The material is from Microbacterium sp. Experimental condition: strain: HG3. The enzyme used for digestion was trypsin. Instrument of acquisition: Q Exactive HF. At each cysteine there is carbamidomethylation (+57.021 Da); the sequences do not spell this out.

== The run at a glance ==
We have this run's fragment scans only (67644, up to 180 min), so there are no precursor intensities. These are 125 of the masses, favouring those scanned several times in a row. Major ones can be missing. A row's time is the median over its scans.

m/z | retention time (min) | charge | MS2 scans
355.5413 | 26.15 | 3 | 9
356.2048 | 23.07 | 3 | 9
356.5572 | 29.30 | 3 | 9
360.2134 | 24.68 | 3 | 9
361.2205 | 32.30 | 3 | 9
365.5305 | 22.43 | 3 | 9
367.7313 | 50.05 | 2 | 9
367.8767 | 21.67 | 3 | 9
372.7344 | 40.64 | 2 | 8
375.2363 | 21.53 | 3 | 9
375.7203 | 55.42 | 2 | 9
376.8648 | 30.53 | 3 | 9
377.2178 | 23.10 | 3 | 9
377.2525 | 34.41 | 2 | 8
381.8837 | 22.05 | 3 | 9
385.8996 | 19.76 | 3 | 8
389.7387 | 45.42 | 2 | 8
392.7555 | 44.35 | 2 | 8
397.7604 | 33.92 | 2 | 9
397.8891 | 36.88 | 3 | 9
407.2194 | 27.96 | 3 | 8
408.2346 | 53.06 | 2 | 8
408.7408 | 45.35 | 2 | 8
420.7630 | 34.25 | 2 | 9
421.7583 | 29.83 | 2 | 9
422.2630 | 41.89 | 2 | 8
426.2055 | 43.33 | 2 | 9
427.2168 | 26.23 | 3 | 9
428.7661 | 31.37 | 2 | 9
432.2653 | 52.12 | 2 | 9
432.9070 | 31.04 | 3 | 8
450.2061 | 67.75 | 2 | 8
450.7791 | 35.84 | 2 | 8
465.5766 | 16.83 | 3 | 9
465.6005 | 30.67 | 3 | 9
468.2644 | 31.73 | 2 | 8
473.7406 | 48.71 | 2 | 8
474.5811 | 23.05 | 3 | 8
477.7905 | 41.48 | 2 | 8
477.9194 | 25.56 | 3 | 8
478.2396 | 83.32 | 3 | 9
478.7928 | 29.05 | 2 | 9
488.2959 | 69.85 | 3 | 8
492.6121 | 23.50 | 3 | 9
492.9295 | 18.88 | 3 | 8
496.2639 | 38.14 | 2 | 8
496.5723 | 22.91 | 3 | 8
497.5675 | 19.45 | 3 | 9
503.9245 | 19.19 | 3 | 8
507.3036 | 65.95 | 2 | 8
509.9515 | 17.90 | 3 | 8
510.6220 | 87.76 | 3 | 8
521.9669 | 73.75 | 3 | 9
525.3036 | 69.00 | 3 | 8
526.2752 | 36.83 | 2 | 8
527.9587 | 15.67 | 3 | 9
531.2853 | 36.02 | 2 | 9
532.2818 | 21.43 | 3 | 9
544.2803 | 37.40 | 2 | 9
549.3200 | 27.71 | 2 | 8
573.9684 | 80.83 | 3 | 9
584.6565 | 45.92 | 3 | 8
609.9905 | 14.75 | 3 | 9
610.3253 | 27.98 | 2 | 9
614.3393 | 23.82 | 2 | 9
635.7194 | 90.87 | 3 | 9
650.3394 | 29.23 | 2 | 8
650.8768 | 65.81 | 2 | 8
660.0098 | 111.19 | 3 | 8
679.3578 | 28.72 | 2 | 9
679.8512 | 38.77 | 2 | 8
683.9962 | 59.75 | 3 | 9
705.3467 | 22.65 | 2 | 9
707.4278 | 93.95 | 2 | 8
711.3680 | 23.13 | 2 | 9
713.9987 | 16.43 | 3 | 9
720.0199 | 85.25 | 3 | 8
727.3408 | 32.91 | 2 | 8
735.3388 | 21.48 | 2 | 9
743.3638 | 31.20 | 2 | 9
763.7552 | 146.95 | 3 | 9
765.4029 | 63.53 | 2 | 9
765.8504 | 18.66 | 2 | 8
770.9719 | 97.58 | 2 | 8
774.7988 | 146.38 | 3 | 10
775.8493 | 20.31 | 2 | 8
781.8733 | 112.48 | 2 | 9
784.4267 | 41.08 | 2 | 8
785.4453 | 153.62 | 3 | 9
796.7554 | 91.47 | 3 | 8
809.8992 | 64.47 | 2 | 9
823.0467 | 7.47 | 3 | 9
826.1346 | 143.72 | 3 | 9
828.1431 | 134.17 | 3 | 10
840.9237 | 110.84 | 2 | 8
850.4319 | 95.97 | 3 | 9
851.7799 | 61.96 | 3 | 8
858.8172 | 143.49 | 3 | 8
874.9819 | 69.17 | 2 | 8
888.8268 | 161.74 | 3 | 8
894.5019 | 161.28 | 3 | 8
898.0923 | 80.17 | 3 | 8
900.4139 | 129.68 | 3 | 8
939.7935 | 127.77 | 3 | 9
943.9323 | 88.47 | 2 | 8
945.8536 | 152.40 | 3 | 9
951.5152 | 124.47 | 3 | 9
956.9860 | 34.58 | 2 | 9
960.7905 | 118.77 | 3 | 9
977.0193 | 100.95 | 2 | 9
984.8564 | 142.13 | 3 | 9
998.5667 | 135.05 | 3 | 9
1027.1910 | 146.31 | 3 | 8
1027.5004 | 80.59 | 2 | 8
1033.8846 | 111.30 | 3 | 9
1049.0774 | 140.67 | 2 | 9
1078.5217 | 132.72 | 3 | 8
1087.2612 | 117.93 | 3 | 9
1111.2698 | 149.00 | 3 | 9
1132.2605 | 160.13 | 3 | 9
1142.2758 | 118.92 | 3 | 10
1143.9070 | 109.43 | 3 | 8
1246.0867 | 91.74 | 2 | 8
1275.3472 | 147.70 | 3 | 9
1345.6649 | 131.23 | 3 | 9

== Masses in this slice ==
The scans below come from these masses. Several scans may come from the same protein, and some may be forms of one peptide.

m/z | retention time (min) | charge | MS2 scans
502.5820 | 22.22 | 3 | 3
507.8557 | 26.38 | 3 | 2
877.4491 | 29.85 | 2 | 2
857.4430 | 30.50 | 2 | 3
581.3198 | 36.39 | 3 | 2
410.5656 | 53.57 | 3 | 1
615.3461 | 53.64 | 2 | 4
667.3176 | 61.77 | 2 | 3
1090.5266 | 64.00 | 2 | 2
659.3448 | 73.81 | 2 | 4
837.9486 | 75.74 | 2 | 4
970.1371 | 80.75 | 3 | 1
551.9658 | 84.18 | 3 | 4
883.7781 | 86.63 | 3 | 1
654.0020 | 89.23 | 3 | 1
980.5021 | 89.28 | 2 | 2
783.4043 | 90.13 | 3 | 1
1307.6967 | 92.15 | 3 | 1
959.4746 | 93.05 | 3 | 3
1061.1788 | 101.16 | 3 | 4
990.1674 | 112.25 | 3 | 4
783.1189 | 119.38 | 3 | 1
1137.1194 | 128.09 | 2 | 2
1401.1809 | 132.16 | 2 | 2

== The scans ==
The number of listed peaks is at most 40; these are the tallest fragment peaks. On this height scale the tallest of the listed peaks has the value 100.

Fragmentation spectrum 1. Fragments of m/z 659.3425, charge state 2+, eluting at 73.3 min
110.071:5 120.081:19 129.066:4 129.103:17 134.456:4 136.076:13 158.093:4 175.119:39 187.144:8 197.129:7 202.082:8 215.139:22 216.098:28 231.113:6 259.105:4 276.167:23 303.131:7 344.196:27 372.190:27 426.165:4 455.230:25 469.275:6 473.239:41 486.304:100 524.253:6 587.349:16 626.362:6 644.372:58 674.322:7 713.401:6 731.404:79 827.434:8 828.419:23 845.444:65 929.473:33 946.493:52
Possible identities:
1. [Gln->pyro-Glu]-QFITNSGTPITR - 99%
Matched peaks: 175.119 y1 | 276.167 y2 | 486.304 y4 | 587.349 y5 | 644.372 y6 | 731.404 y7 | 845.444 y8 | 946.493 y9 | 259.105 b2 | 372.190 b3 | 473.239 b4 | 674.322 b6 | 158.093 y1-NH3 | 469.275 y4-NH3 | 626.362 y6-H2O | 713.401 y7-H2O | 827.434 y8-H2O | 828.419 y8-NH3 | 929.473 y9-NH3 | 455.230 b4-H2O | 231.113 a2 | 344.196 a3 | 187.144 internal IT-CO | 197.129 internal IT-H2O | 202.082 internal NS | 215.139 internal IT | 216.098 internal TN | 303.131 internal TNS | 120.081 imm(F)

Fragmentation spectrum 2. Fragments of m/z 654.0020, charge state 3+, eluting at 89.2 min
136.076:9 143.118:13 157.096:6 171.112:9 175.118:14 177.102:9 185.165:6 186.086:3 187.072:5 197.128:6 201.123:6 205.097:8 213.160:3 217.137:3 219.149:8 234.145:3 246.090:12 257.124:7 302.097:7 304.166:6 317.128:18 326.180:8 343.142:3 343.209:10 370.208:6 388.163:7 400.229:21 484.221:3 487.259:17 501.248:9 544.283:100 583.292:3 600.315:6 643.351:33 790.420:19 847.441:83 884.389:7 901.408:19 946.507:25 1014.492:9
Possible identities:
1. MNAALVDGEIVGFVGSGPAR - 99%
Matched peaks: 175.118 y1 | 343.209 y3 | 400.229 y4 | 487.259 y5 | 544.283 y6 | 643.351 y7 | 790.420 y8 | 847.441 y9 | 946.507 y10 | 246.090 b2 | 317.128 b3 | 388.163 b4 | 501.248 b5 | 600.315 b6 | 901.408 b9 | 1014.492 b10 | 326.180 y3-NH3 | 484.221 b5-NH3 | 583.292 b6-NH3 | 884.389 b9-NH3 | 157.096 internal VG | 177.102 internal GF-CO | 185.165 internal LV-CO | 186.086 internal NA | 187.072 internal GE | 205.097 internal GF | 213.160 internal LV | 257.124 internal NAA | 302.097 internal DGE | 304.166 internal VGF | 370.208 internal NAAL

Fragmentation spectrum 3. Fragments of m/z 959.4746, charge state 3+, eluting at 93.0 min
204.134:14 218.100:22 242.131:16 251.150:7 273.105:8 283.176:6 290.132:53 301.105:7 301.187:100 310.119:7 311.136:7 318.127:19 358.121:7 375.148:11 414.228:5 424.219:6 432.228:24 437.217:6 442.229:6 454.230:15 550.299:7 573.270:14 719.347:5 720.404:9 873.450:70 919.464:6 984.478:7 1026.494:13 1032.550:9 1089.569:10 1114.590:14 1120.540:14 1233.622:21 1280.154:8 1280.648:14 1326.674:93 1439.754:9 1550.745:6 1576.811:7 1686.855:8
Possible identities:
1. WMGSGPNTGLGELHIPDLQPGSSIMPGK - 90%
Matched peaks: 204.134 y2 | 301.187 y3 | 432.228 y4 | 873.450 y9 | 1114.590 y11 | 1326.674 y13 | 1439.754 y14 | 1576.811 y15 | 1280.154 y26++ | 318.127 b2 | 375.148 b3 | 1550.745 b15 | 283.176 y3-H2O | 984.478 y10-NH3 | 290.132 a2 | 251.150 internal LH | 437.217 internal GELH | 442.229 internal PGSSI | 454.230 internal PDLQ | 573.270 internal PGSSIM | 1280.648 y26++ isotope

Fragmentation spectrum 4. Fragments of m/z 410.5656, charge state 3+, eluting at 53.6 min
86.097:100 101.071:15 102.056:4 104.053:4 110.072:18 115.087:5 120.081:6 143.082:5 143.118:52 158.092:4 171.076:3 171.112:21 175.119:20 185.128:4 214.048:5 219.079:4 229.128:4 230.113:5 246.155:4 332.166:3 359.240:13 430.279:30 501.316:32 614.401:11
Possible identities:
1. GLESTQIAALAR - 99%
Matched peaks: 175.119 y1 | 246.155 y2 | 359.240 y3 | 430.279 y4 | 501.316 y5 | 614.401 y6 | 171.112 b2 | 158.092 y1-NH3 | 229.128 y2-NH3 | 143.118 a2 | 115.087 internal AA-CO | 143.082 internal AA | 185.128 internal IA | 230.113 internal TQ | 86.097 imm(L/I) | 101.071 imm(Q) | 102.056 imm(E)

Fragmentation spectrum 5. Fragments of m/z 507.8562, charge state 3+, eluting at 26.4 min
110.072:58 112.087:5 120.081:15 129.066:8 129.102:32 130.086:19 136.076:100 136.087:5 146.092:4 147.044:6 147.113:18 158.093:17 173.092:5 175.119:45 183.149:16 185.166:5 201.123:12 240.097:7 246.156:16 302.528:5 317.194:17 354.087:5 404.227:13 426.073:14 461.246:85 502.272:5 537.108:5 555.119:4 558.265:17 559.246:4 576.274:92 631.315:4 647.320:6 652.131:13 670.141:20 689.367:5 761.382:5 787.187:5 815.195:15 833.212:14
Possible identities: not identified

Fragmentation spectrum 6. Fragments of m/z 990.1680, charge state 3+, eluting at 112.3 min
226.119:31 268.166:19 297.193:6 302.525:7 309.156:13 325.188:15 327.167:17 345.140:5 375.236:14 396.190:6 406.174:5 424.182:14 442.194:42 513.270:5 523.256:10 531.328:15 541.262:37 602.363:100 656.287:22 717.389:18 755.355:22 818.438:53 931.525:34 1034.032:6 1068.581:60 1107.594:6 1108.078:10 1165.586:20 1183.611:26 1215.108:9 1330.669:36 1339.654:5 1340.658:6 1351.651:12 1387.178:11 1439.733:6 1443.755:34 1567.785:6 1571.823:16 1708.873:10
Possible identities:
1. VPAGTDVDFGSLTHQLFDHLTDAGVSLR - 99%
Matched peaks: 375.236 y3 | 531.328 y5 | 602.363 y6 | 717.389 y7 | 818.438 y8 | 931.525 y9 | 1068.581 y10 | 1183.611 y11 | 1330.669 y12 | 1443.755 y13 | 1571.823 y14 | 1708.873 y15 | 1034.032 y19++ | 268.166 b3 | 325.188 b4 | 541.262 b6 | 755.355 b8 | 1165.586 y11-H2O | 523.256 b6-H2O | 297.193 a4 | 513.270 a6 | 226.119 internal PAG | 327.167 internal PAGT | 345.140 internal AGTD | 442.194 internal PAGTD

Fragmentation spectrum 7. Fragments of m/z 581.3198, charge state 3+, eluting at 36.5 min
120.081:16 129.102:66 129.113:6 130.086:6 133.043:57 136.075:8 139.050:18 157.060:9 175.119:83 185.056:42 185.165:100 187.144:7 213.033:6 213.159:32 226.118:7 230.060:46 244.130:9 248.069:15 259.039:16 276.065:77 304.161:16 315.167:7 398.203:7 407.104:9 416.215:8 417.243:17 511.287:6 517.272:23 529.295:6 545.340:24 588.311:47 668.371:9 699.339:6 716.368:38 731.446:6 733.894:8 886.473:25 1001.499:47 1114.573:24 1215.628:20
Possible identities:
1. VLADKTIDGLQANVER - 95%
2. VLADKTIDGLQANLDR - 5%
Matched peaks (top candidate): 175.119 y1 | 304.161 y2 | 517.272 y4 | 588.311 y5 | 716.368 y6 | 886.473 y8 | 1001.499 y9 | 1114.573 y10 | 1215.628 y11 | 213.159 b2 | 699.339 y6-NH3 | 185.165 a2 | 244.130 internal DK | 315.167 internal ADK | 416.215 internal ADKT | 129.113 imm(R)

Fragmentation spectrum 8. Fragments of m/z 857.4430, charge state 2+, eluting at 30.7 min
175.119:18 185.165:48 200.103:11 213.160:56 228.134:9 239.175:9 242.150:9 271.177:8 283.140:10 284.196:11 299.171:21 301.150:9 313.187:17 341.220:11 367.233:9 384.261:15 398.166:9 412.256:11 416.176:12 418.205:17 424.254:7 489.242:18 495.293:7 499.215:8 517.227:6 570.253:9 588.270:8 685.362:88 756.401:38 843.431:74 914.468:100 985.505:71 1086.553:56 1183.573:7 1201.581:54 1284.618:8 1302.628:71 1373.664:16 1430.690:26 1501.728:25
Possible identities:
1. VLAGATDTAASAPVAGGER - 99%
Matched peaks: 175.119 y1 | 418.205 y4 | 489.242 y5 | 685.362 y7 | 756.401 y8 | 843.431 y9 | 914.468 y10 | 985.505 y11 | 1086.553 y12 | 1201.581 y13 | 1302.628 y14 | 1373.664 y15 | 1430.690 y16 | 1501.728 y17 | 213.160 b2 | 284.196 b3 | 341.220 b4 | 412.256 b5 | 1183.573 y13-H2O | 1284.618 y14-H2O | 495.293 b6-H2O | 185.165 a2 | 384.261 a5 | 200.103 internal AGA | 228.134 internal VAG | 242.150 internal LAG | 301.150 internal AGAT | 313.187 internal LAGA

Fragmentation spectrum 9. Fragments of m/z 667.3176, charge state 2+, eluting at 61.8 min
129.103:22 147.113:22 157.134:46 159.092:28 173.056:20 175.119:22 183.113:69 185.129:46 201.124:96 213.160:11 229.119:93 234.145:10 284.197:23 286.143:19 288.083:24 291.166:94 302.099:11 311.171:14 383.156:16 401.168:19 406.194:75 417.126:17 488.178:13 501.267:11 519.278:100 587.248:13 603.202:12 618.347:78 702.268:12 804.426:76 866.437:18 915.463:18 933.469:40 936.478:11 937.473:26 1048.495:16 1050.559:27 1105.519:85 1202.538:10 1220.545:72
Possible identities:
1. LDGDEWVIDGSK - 99%
Matched peaks: 147.113 y1 | 234.145 y2 | 291.166 y3 | 406.194 y4 | 519.278 y5 | 618.347 y6 | 804.426 y7 | 933.469 y8 | 1048.495 y9 | 1105.519 y10 | 1220.545 y11 | 229.119 b2 | 286.143 b3 | 401.168 b4 | 129.103 y1-H2O | 501.267 y5-H2O | 915.463 y8-H2O | 1202.538 y11-H2O | 383.156 b4-H2O | 201.124 a2 | 173.056 internal DG | 213.160 internal VI | 288.083 internal DGD | 302.099 internal GDE | 417.126 internal DGDE | 488.178 internal GDEW | 159.092 imm(W)

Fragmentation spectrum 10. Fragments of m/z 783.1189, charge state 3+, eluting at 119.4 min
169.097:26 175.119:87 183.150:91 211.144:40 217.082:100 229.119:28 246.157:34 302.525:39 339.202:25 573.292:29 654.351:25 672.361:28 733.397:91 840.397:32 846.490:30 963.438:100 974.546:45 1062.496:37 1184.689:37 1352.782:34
Possible identities:
1. IDTATAVLPLPAPLQLGAMTVVR - 90%
Matched peaks: 175.119 y1 | 733.397 y7 | 846.490 y8 | 974.546 y9 | 1184.689 y11 | 1352.782 y13 | 229.119 b2 | 573.292 b6 | 672.361 b7 | 654.351 b7-H2O | 169.097 internal PA | 183.150 internal LP-CO | 211.144 internal LP | 217.082 internal DT | 339.202 internal PLQ

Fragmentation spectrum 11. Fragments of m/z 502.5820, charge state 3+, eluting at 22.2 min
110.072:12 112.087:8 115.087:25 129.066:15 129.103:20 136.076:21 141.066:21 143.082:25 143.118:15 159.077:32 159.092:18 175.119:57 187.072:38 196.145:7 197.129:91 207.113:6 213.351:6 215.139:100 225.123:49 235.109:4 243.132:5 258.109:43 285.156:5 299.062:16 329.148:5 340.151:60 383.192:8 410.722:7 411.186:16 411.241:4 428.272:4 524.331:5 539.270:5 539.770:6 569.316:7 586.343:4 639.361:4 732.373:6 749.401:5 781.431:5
Possible identities:
1. ELDAAADAYGTPRR - 99%
Matched peaks: 175.119 y1 | 428.272 y3 | 586.343 y5 | 749.401 y6 | 410.722 y7++ | 539.270 y10++ | 243.132 b2 | 411.241 y3-NH3 | 569.316 y5-NH3 | 285.156 y5-NH3++ | 732.373 y6-NH3 | 225.123 b2-H2O | 340.151 b3-H2O | 411.186 b4-H2O | 215.139 a2 | 115.087 internal AA-CO | 141.066 internal GT-H2O | 143.082 internal AA | 159.077 internal GT | 187.072 internal DA | 258.109 internal DAA | 112.087 imm(R-NH3) | 136.076 imm(Y) | 539.770 y10++ isotope

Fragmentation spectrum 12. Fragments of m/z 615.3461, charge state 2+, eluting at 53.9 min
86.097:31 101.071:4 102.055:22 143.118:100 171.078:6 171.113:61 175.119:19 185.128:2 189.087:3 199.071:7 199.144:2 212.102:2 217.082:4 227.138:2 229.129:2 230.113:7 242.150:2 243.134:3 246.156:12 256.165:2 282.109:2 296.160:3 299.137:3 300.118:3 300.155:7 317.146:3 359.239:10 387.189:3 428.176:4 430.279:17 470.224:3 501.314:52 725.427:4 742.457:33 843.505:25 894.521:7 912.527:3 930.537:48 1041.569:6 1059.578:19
The same neutral mass as scan 4, at another charge and at about the same time. Shared peaks include scan 4's b2, y1, y2, y3, y4 and y5.
Possible identities:
1. GLESTQIAALAR - 99%
Matched peaks: 175.119 y1 | 246.156 y2 | 359.239 y3 | 430.279 y4 | 501.314 y5 | 742.457 y7 | 843.505 y8 | 930.537 y9 | 1059.578 y10 | 171.113 b2 | 300.155 b3 | 387.189 b4 | 229.129 y2-NH3 | 725.427 y7-NH3 | 912.527 y9-H2O | 1041.569 y10-H2O | 470.224 b5-H2O | 143.118 a2 | 171.078 internal ST-H2O | 185.128 internal IA | 189.087 internal ST | 199.071 internal ES-H2O | 212.102 internal TQ-H2O | 217.082 internal ES | 230.113 internal TQ | 242.150 internal QI | 243.134 internal LE | 256.165 internal IAA | 299.137 internal STQ-H2O | 317.146 internal STQ | 86.097 imm(L/I) | 101.071 imm(Q) | 102.055 imm(E)

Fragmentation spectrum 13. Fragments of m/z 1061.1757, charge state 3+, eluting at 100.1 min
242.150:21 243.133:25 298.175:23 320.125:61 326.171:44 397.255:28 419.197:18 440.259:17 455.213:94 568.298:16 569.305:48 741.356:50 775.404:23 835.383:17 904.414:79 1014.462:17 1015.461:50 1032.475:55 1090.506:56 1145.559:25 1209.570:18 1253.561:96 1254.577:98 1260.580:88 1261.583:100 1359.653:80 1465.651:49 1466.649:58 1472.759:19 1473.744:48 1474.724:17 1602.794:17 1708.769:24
Possible identities: none found
Seems to contain ions of: DGFVDKIEADYPDIEIVDIQYGDGDHLK, charge 3, m/z 1060.51; its peaks: 320.125 b3 | 397.255 y3 | 569.305 y5 | 741.356 y7 | 775.404 b7 | 904.414 y8 | 1032.475 y9 | 1090.506 b10 | 1145.559 y10 | 1253.561 b11 | 1260.580 y11 | 1359.653 y12 | 1465.651 b13

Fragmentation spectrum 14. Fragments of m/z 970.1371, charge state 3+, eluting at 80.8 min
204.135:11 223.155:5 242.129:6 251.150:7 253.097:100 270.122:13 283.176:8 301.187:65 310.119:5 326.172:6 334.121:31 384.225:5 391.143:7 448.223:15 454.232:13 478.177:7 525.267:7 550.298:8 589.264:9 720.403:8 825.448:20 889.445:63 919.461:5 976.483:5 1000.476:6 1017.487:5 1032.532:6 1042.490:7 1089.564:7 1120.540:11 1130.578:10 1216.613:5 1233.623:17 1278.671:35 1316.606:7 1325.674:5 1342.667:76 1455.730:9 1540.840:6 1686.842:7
Possible identities:
1. WM[Oxidation]GSGPNTGLGELHIPDLQPGSSIM[Oxidation]PGK - 90%
Matched peaks: 204.135 y2 | 301.187 y3 | 448.223 y4 | 889.445 y9 | 1130.578 y11 | 1342.667 y13 | 334.121 b2 | 391.143 b3 | 478.177 b4 | 1316.606 b13 | 283.176 y3-H2O | 384.225 y4-CH4SO | 825.448 y9-CH4SO | 1000.476 y10-NH3 | 1278.671 y13-CH4SO | 270.122 b2-CH4SO | 223.155 internal LH-CO | 251.150 internal LH | 326.172 internal IPD | 454.232 internal PDLQ | 589.264 internal PGSSIM[Oxidation]

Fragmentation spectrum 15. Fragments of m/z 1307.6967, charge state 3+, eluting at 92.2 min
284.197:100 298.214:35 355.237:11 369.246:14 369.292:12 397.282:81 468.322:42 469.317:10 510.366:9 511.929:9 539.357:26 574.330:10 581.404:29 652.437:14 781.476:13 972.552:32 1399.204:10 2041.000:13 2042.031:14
Possible identities:
1. VIALLAAETELPITEAKDHFEAQANRDGLVEASGALR at M+2 - 85%
Matched peaks: 574.330 y6 | 972.552 y10 | 2041.000 y19 | 284.197 b3 | 397.282 b4 | 510.366 b5 | 581.404 b6 | 652.437 b7 | 781.476 b8 | 298.214 internal IAL

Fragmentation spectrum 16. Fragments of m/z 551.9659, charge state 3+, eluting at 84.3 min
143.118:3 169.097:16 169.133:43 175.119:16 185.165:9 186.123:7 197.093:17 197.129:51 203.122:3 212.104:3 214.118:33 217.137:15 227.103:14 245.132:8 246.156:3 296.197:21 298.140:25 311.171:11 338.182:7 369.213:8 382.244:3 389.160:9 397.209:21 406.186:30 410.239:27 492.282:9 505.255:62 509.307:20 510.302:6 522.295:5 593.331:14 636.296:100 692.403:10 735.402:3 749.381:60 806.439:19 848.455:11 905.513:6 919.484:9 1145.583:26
Possible identities:
1. VNPVVPEAVLMVCAR - 99%
Matched peaks: 175.119 y1 | 246.156 y2 | 406.186 y3 | 505.255 y4 | 636.296 y5 | 749.381 y6 | 848.455 y7 | 919.484 y8 | 1145.583 y10 | 214.118 b2 | 311.171 b3 | 410.239 b4 | 509.307 b5 | 735.402 b7 | 806.439 b8 | 905.513 b9 | 389.160 y3-NH3 | 197.093 b2-NH3 | 492.282 b5-NH3 | 186.123 a2 | 382.244 a4 | 169.133 internal PV-CO | 197.129 internal PV | 212.104 internal NP | 217.137 internal LM-CO | 227.103 internal PE | 245.132 internal LM | 296.197 internal PVV | 298.140 internal PEA | 397.209 internal VPEA | 522.295 internal PVVPE | 593.331 internal PVVPEA

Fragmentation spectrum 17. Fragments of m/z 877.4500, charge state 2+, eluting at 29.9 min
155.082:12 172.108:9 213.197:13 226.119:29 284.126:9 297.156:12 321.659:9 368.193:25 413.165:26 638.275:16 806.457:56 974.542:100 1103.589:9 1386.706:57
Possible identities:
1. AAPGAPDAEPAPPPTPAAR - 90%
Matched peaks: 806.457 y8 | 974.542 y10 | 1103.589 y11 | 1386.706 y14 | 297.156 b4 | 368.193 b5 | 155.082 internal PG | 226.119 internal APG | 284.126 internal APD | 413.165 internal PDAE

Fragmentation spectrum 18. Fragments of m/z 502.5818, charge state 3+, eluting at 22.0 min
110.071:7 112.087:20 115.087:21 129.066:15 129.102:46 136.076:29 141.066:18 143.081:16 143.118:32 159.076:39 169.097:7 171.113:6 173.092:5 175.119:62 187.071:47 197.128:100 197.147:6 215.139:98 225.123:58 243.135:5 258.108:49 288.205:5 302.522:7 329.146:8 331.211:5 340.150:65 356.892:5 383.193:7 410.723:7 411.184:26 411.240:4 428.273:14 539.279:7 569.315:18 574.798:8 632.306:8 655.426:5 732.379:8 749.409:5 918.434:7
The same precursor as scan 11 and at about the same time. Recurring here: scan 11's b2, y1, y3, y6, y7++ and y10++.
Possible identities:
1. ELDAAADAYGTPRR - 99%
Matched peaks: 175.119 y1 | 428.273 y3 | 749.409 y6 | 410.723 y7++ | 539.279 y10++ | 574.798 y11++ | 632.306 y12++ | 243.135 b2 | 411.240 y3-NH3 | 569.315 y5-NH3 | 732.379 y6-NH3 | 918.434 y8-NH3 | 225.123 b2-H2O | 340.150 b3-H2O | 411.184 b4-H2O | 215.139 a2 | 115.087 internal AA-CO | 141.066 internal GT-H2O | 143.081 internal AA | 159.076 internal GT | 187.071 internal DA | 258.108 internal DAA | 329.146 internal DAAA | 112.087 imm(R-NH3) | 136.076 imm(Y)

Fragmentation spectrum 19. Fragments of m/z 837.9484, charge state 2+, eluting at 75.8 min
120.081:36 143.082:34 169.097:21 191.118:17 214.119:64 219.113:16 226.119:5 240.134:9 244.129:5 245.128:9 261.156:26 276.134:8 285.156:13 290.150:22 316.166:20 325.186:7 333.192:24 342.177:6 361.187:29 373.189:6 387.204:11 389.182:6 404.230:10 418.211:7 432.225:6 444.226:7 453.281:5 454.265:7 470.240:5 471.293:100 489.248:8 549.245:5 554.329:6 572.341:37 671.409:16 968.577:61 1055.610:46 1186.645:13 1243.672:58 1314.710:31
Possible identities:
1. AAAFAGMSPSIVTPLNK - 99%
Matched peaks: 261.156 y2 | 471.293 y4 | 572.341 y5 | 671.409 y6 | 968.577 y9 | 1055.610 y10 | 1186.645 y11 | 1243.672 y12 | 1314.710 y13 | 143.082 b2 | 214.119 b3 | 361.187 b4 | 432.225 b5 | 489.248 b6 | 244.129 y2-NH3 | 453.281 y4-H2O | 454.265 y4-NH3 | 554.329 y5-H2O | 333.192 a4 | 404.230 a5 | 191.118 internal AF-CO | 219.113 internal AF | 276.134 internal FAG | 290.150 internal AAF | 325.186 internal PLN | 120.081 imm(F)

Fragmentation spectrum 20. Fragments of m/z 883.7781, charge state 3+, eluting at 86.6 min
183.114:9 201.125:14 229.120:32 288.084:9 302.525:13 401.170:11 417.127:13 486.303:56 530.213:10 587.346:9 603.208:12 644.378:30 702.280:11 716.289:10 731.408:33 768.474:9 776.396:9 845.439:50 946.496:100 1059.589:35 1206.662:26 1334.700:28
Relative to scan 1, this peptide measures about 1331.64 Da heavier. Shared peaks include that scan's y4, y5, y6, y7, y8 and y9.
Possible identities:
1. LDGDEWVIDGSKQFITNSGTPITR - 99%
Matched peaks: 486.303 y4 | 587.346 y5 | 644.378 y6 | 731.408 y7 | 845.439 y8 | 946.496 y9 | 1059.589 y10 | 1206.662 y11 | 1334.700 y12 | 229.120 b2 | 401.170 b4 | 530.213 b5 | 716.289 b6 | 201.125 a2 | 288.084 internal DGD | 417.127 internal DGDE

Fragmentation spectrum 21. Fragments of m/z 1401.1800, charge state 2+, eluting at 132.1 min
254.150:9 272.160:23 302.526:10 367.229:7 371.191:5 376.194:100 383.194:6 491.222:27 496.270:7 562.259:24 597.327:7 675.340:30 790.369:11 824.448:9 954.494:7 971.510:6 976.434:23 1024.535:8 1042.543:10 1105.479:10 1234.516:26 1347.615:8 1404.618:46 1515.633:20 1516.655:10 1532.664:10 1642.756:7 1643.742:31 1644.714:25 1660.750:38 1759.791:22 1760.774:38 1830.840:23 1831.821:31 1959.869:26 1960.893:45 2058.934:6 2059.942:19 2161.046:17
Possible identities:
1. GLTLEQTVEAVQQGIEEGEDLADGSGR - 99%
Matched peaks: 376.194 y4 | 491.222 y5 | 562.259 y6 | 675.340 y7 | 790.369 y8 | 976.434 y10 | 1105.479 y11 | 1234.516 y12 | 1347.615 y13 | 1404.618 y14 | 1532.664 y15 | 1660.750 y16 | 1759.791 y17 | 1830.840 y18 | 1959.869 y19 | 2058.934 y20 | 272.160 b3 | 971.510 b9 | 1042.543 b10 | 1515.633 y15-NH3 | 1642.756 y16-H2O | 1643.742 y16-NH3 | 254.150 b3-H2O | 367.229 b4-H2O | 496.270 b5-H2O | 824.448 b8-H2O | 954.494 b9-NH3 | 1024.535 b10-H2O | 371.191 internal LEQ

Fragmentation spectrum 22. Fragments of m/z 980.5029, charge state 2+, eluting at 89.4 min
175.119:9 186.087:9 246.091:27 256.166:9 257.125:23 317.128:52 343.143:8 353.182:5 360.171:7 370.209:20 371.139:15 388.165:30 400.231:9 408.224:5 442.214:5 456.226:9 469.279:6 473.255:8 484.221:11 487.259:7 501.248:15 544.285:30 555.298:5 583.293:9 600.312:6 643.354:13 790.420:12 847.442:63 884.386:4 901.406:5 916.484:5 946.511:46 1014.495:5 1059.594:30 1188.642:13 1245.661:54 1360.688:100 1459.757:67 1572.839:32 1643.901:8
Same neutral mass as scan 2, in a different charge state and at about the same time. The peaks in common include that scan's y1, y4, y5, y6, y7, y8, y9 and y10.
Possible identities:
1. MNAALVDGEIVGFVGSGPAR - 98%
Matched peaks: 175.119 y1 | 400.231 y4 | 487.259 y5 | 544.285 y6 | 643.354 y7 | 790.420 y8 | 847.442 y9 | 946.511 y10 | 1059.594 y11 | 1188.642 y12 | 1245.661 y13 | 1360.688 y14 | 1459.757 y15 | 1572.839 y16 | 246.091 b2 | 317.128 b3 | 388.165 b4 | 501.248 b5 | 600.312 b6 | 901.406 b9 | 1014.495 b10 | 371.139 b4-NH3 | 484.221 b5-NH3 | 583.293 b6-NH3 | 884.386 b9-NH3 | 360.171 a4 | 473.255 a5 | 186.087 internal NA | 256.166 internal AAL | 257.125 internal NAA | 370.209 internal NAAL

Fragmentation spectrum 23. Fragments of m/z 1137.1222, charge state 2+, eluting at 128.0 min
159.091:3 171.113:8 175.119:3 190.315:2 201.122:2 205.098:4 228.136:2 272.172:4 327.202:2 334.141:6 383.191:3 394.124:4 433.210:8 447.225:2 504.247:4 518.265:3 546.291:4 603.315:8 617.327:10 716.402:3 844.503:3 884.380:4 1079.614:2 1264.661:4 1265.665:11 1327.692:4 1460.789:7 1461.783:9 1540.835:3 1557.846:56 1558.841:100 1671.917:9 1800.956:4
Possible identities:
1. AVVGFELPPVGEYAAGLAFLPR - 90%
Matched peaks: 175.119 y1 | 272.172 y2 | 844.503 y8 | 1264.661 y12 | 1460.789 y14 | 1557.846 y15 | 171.113 b2 | 327.202 b4 | 603.315 b6 | 716.402 b7 | 334.141 internal GFE | 383.191 internal PVGE | 433.210 internal VGFE | 447.225 internal GFEL | 1461.783 y14 isotope | 1558.841 y15 isotope

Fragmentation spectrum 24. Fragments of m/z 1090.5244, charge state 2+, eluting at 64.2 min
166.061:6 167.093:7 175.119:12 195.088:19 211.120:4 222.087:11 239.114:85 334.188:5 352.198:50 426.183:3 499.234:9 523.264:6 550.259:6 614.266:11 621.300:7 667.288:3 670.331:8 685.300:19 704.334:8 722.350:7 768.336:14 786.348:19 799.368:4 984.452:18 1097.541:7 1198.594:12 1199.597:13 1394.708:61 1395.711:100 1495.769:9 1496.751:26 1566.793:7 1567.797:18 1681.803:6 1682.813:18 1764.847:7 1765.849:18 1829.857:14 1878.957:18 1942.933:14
Possible identities:
1. THLM[Oxidation]DATPVTLGQEFGGYAR - 99%
Matched peaks: 175.119 y1 | 523.264 y5 | 670.331 y6 | 799.368 y7 | 984.452 y9 | 1097.541 y10 | 1198.594 y11 | 1394.708 y13 | 1495.769 y14 | 1566.793 y15 | 1681.803 y16 | 239.114 b2 | 352.198 b3 | 499.234 b4 | 614.266 b5 | 685.300 b6 | 786.348 b7 | 1764.847 y17-CH4SO | 334.188 b3-H2O | 550.259 b5-CH4SO | 621.300 b6-CH4SO | 667.288 b6-H2O | 722.350 b7-CH4SO | 768.336 b7-H2O | 211.120 a2 | 1199.597 y11 isotope | 1395.711 y13 isotope

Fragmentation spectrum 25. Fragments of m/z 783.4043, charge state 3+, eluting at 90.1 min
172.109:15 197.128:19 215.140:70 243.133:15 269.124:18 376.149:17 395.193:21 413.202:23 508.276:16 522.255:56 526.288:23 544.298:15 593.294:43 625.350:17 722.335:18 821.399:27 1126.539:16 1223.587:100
Possible identities:
1. EISTIIVPNGTPGFTVEAPYDK - 90%
Matched peaks: 522.255 y4 | 593.294 y5 | 722.335 y6 | 821.399 y7 | 1126.539 y10 | 1223.587 y11 | 243.133 b2 | 544.298 b5 | 413.202 b4-H2O | 526.288 b5-H2O | 215.140 a2 | 197.128 internal VP | 269.124 internal PNG | 376.149 internal PYD

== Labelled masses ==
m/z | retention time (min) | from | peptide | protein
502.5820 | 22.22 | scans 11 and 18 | ELDAAADAYGTPRR | -
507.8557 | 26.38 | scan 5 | unlabelled | -
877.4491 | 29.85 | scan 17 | AAPGAPDAEPAPPPTPAAR | -
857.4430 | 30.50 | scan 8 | VLAGATDTAASAPVAGGER | -
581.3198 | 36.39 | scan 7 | VLADKTIDGLQANVER | fumC
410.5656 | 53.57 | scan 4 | GLESTQIAALAR | fumC
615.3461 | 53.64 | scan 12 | GLESTQIAALAR | fumC
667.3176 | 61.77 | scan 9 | LDGDEWVIDGSK | Acyl-CoA dehydrogenase family protein (A0AAJ5VE78)
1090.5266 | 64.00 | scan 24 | THLM[Oxidation]DATPVTLGQEFGGYAR | fumC
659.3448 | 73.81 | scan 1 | [Gln->pyro-Glu]-QFITNSGTPITR | Acyl-CoA dehydrogenase family protein (A0AAJ5VE78)
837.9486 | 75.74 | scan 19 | AAAFAGMSPSIVTPLNK | fumC
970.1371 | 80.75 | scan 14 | WM[Oxidation]GSGPNTGLGELHIPDLQPGSSIM[Oxidation]PGK | fumC
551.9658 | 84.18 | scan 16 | VNPVVPEAVLMVCAR | fumC
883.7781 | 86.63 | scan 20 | LDGDEWVIDGSKQFITNSGTPITR | Acyl-CoA dehydrogenase family protein (A0AAJ5VE78)
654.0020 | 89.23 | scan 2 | MNAALVDGEIVGFVGSGPAR | GNAT family N-acetyltransferase (A0AAD3ZYN5)
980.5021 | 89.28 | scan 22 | MNAALVDGEIVGFVGSGPAR | GNAT family N-acetyltransferase (A0AAD3ZYN5)
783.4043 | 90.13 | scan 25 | EISTIIVPNGTPGFTVEAPYDK | Acyl-CoA dehydrogenase family protein (A0AAJ5VE78)
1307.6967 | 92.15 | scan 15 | VIALLAAETELPITEAKDHFEAQANRDGLVEASGALR at M+2 | fumC
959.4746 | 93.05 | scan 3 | WMGSGPNTGLGELHIPDLQPGSSIMPGK | fumC
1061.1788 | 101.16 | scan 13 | unlabelled | -
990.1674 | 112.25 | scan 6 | VPAGTDVDFGSLTHQLFDHLTDAGVSLR | -
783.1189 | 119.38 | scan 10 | IDTATAVLPLPAPLQLGAMTVVR | -
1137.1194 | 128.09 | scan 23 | AVVGFELPPVGEYAAGLAFLPR | -
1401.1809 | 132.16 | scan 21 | GLTLEQTVEAVQQGIEEGEDLADGSGR | -

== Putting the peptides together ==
- Scans 1, 9, 20 and 25: 4 peptides of Acyl-CoA dehydrogenase family protein (PWF71_08530, A0AAJ5VE78, Microbacterium maritypicum). These scans cover residues 142-165 and 181-202 of its 382 residues.
- Scans 3, 4, 7, 12, 14, 15, 16, 19 and 24: 7 peptides of Fumarate hydratase class II (fumC, A0AAD3X3T4, Microbacterium maritypicum). These scans cover residues 41-52, 183-202, 242-278, 293-335 and 378-410 of its 464 residues.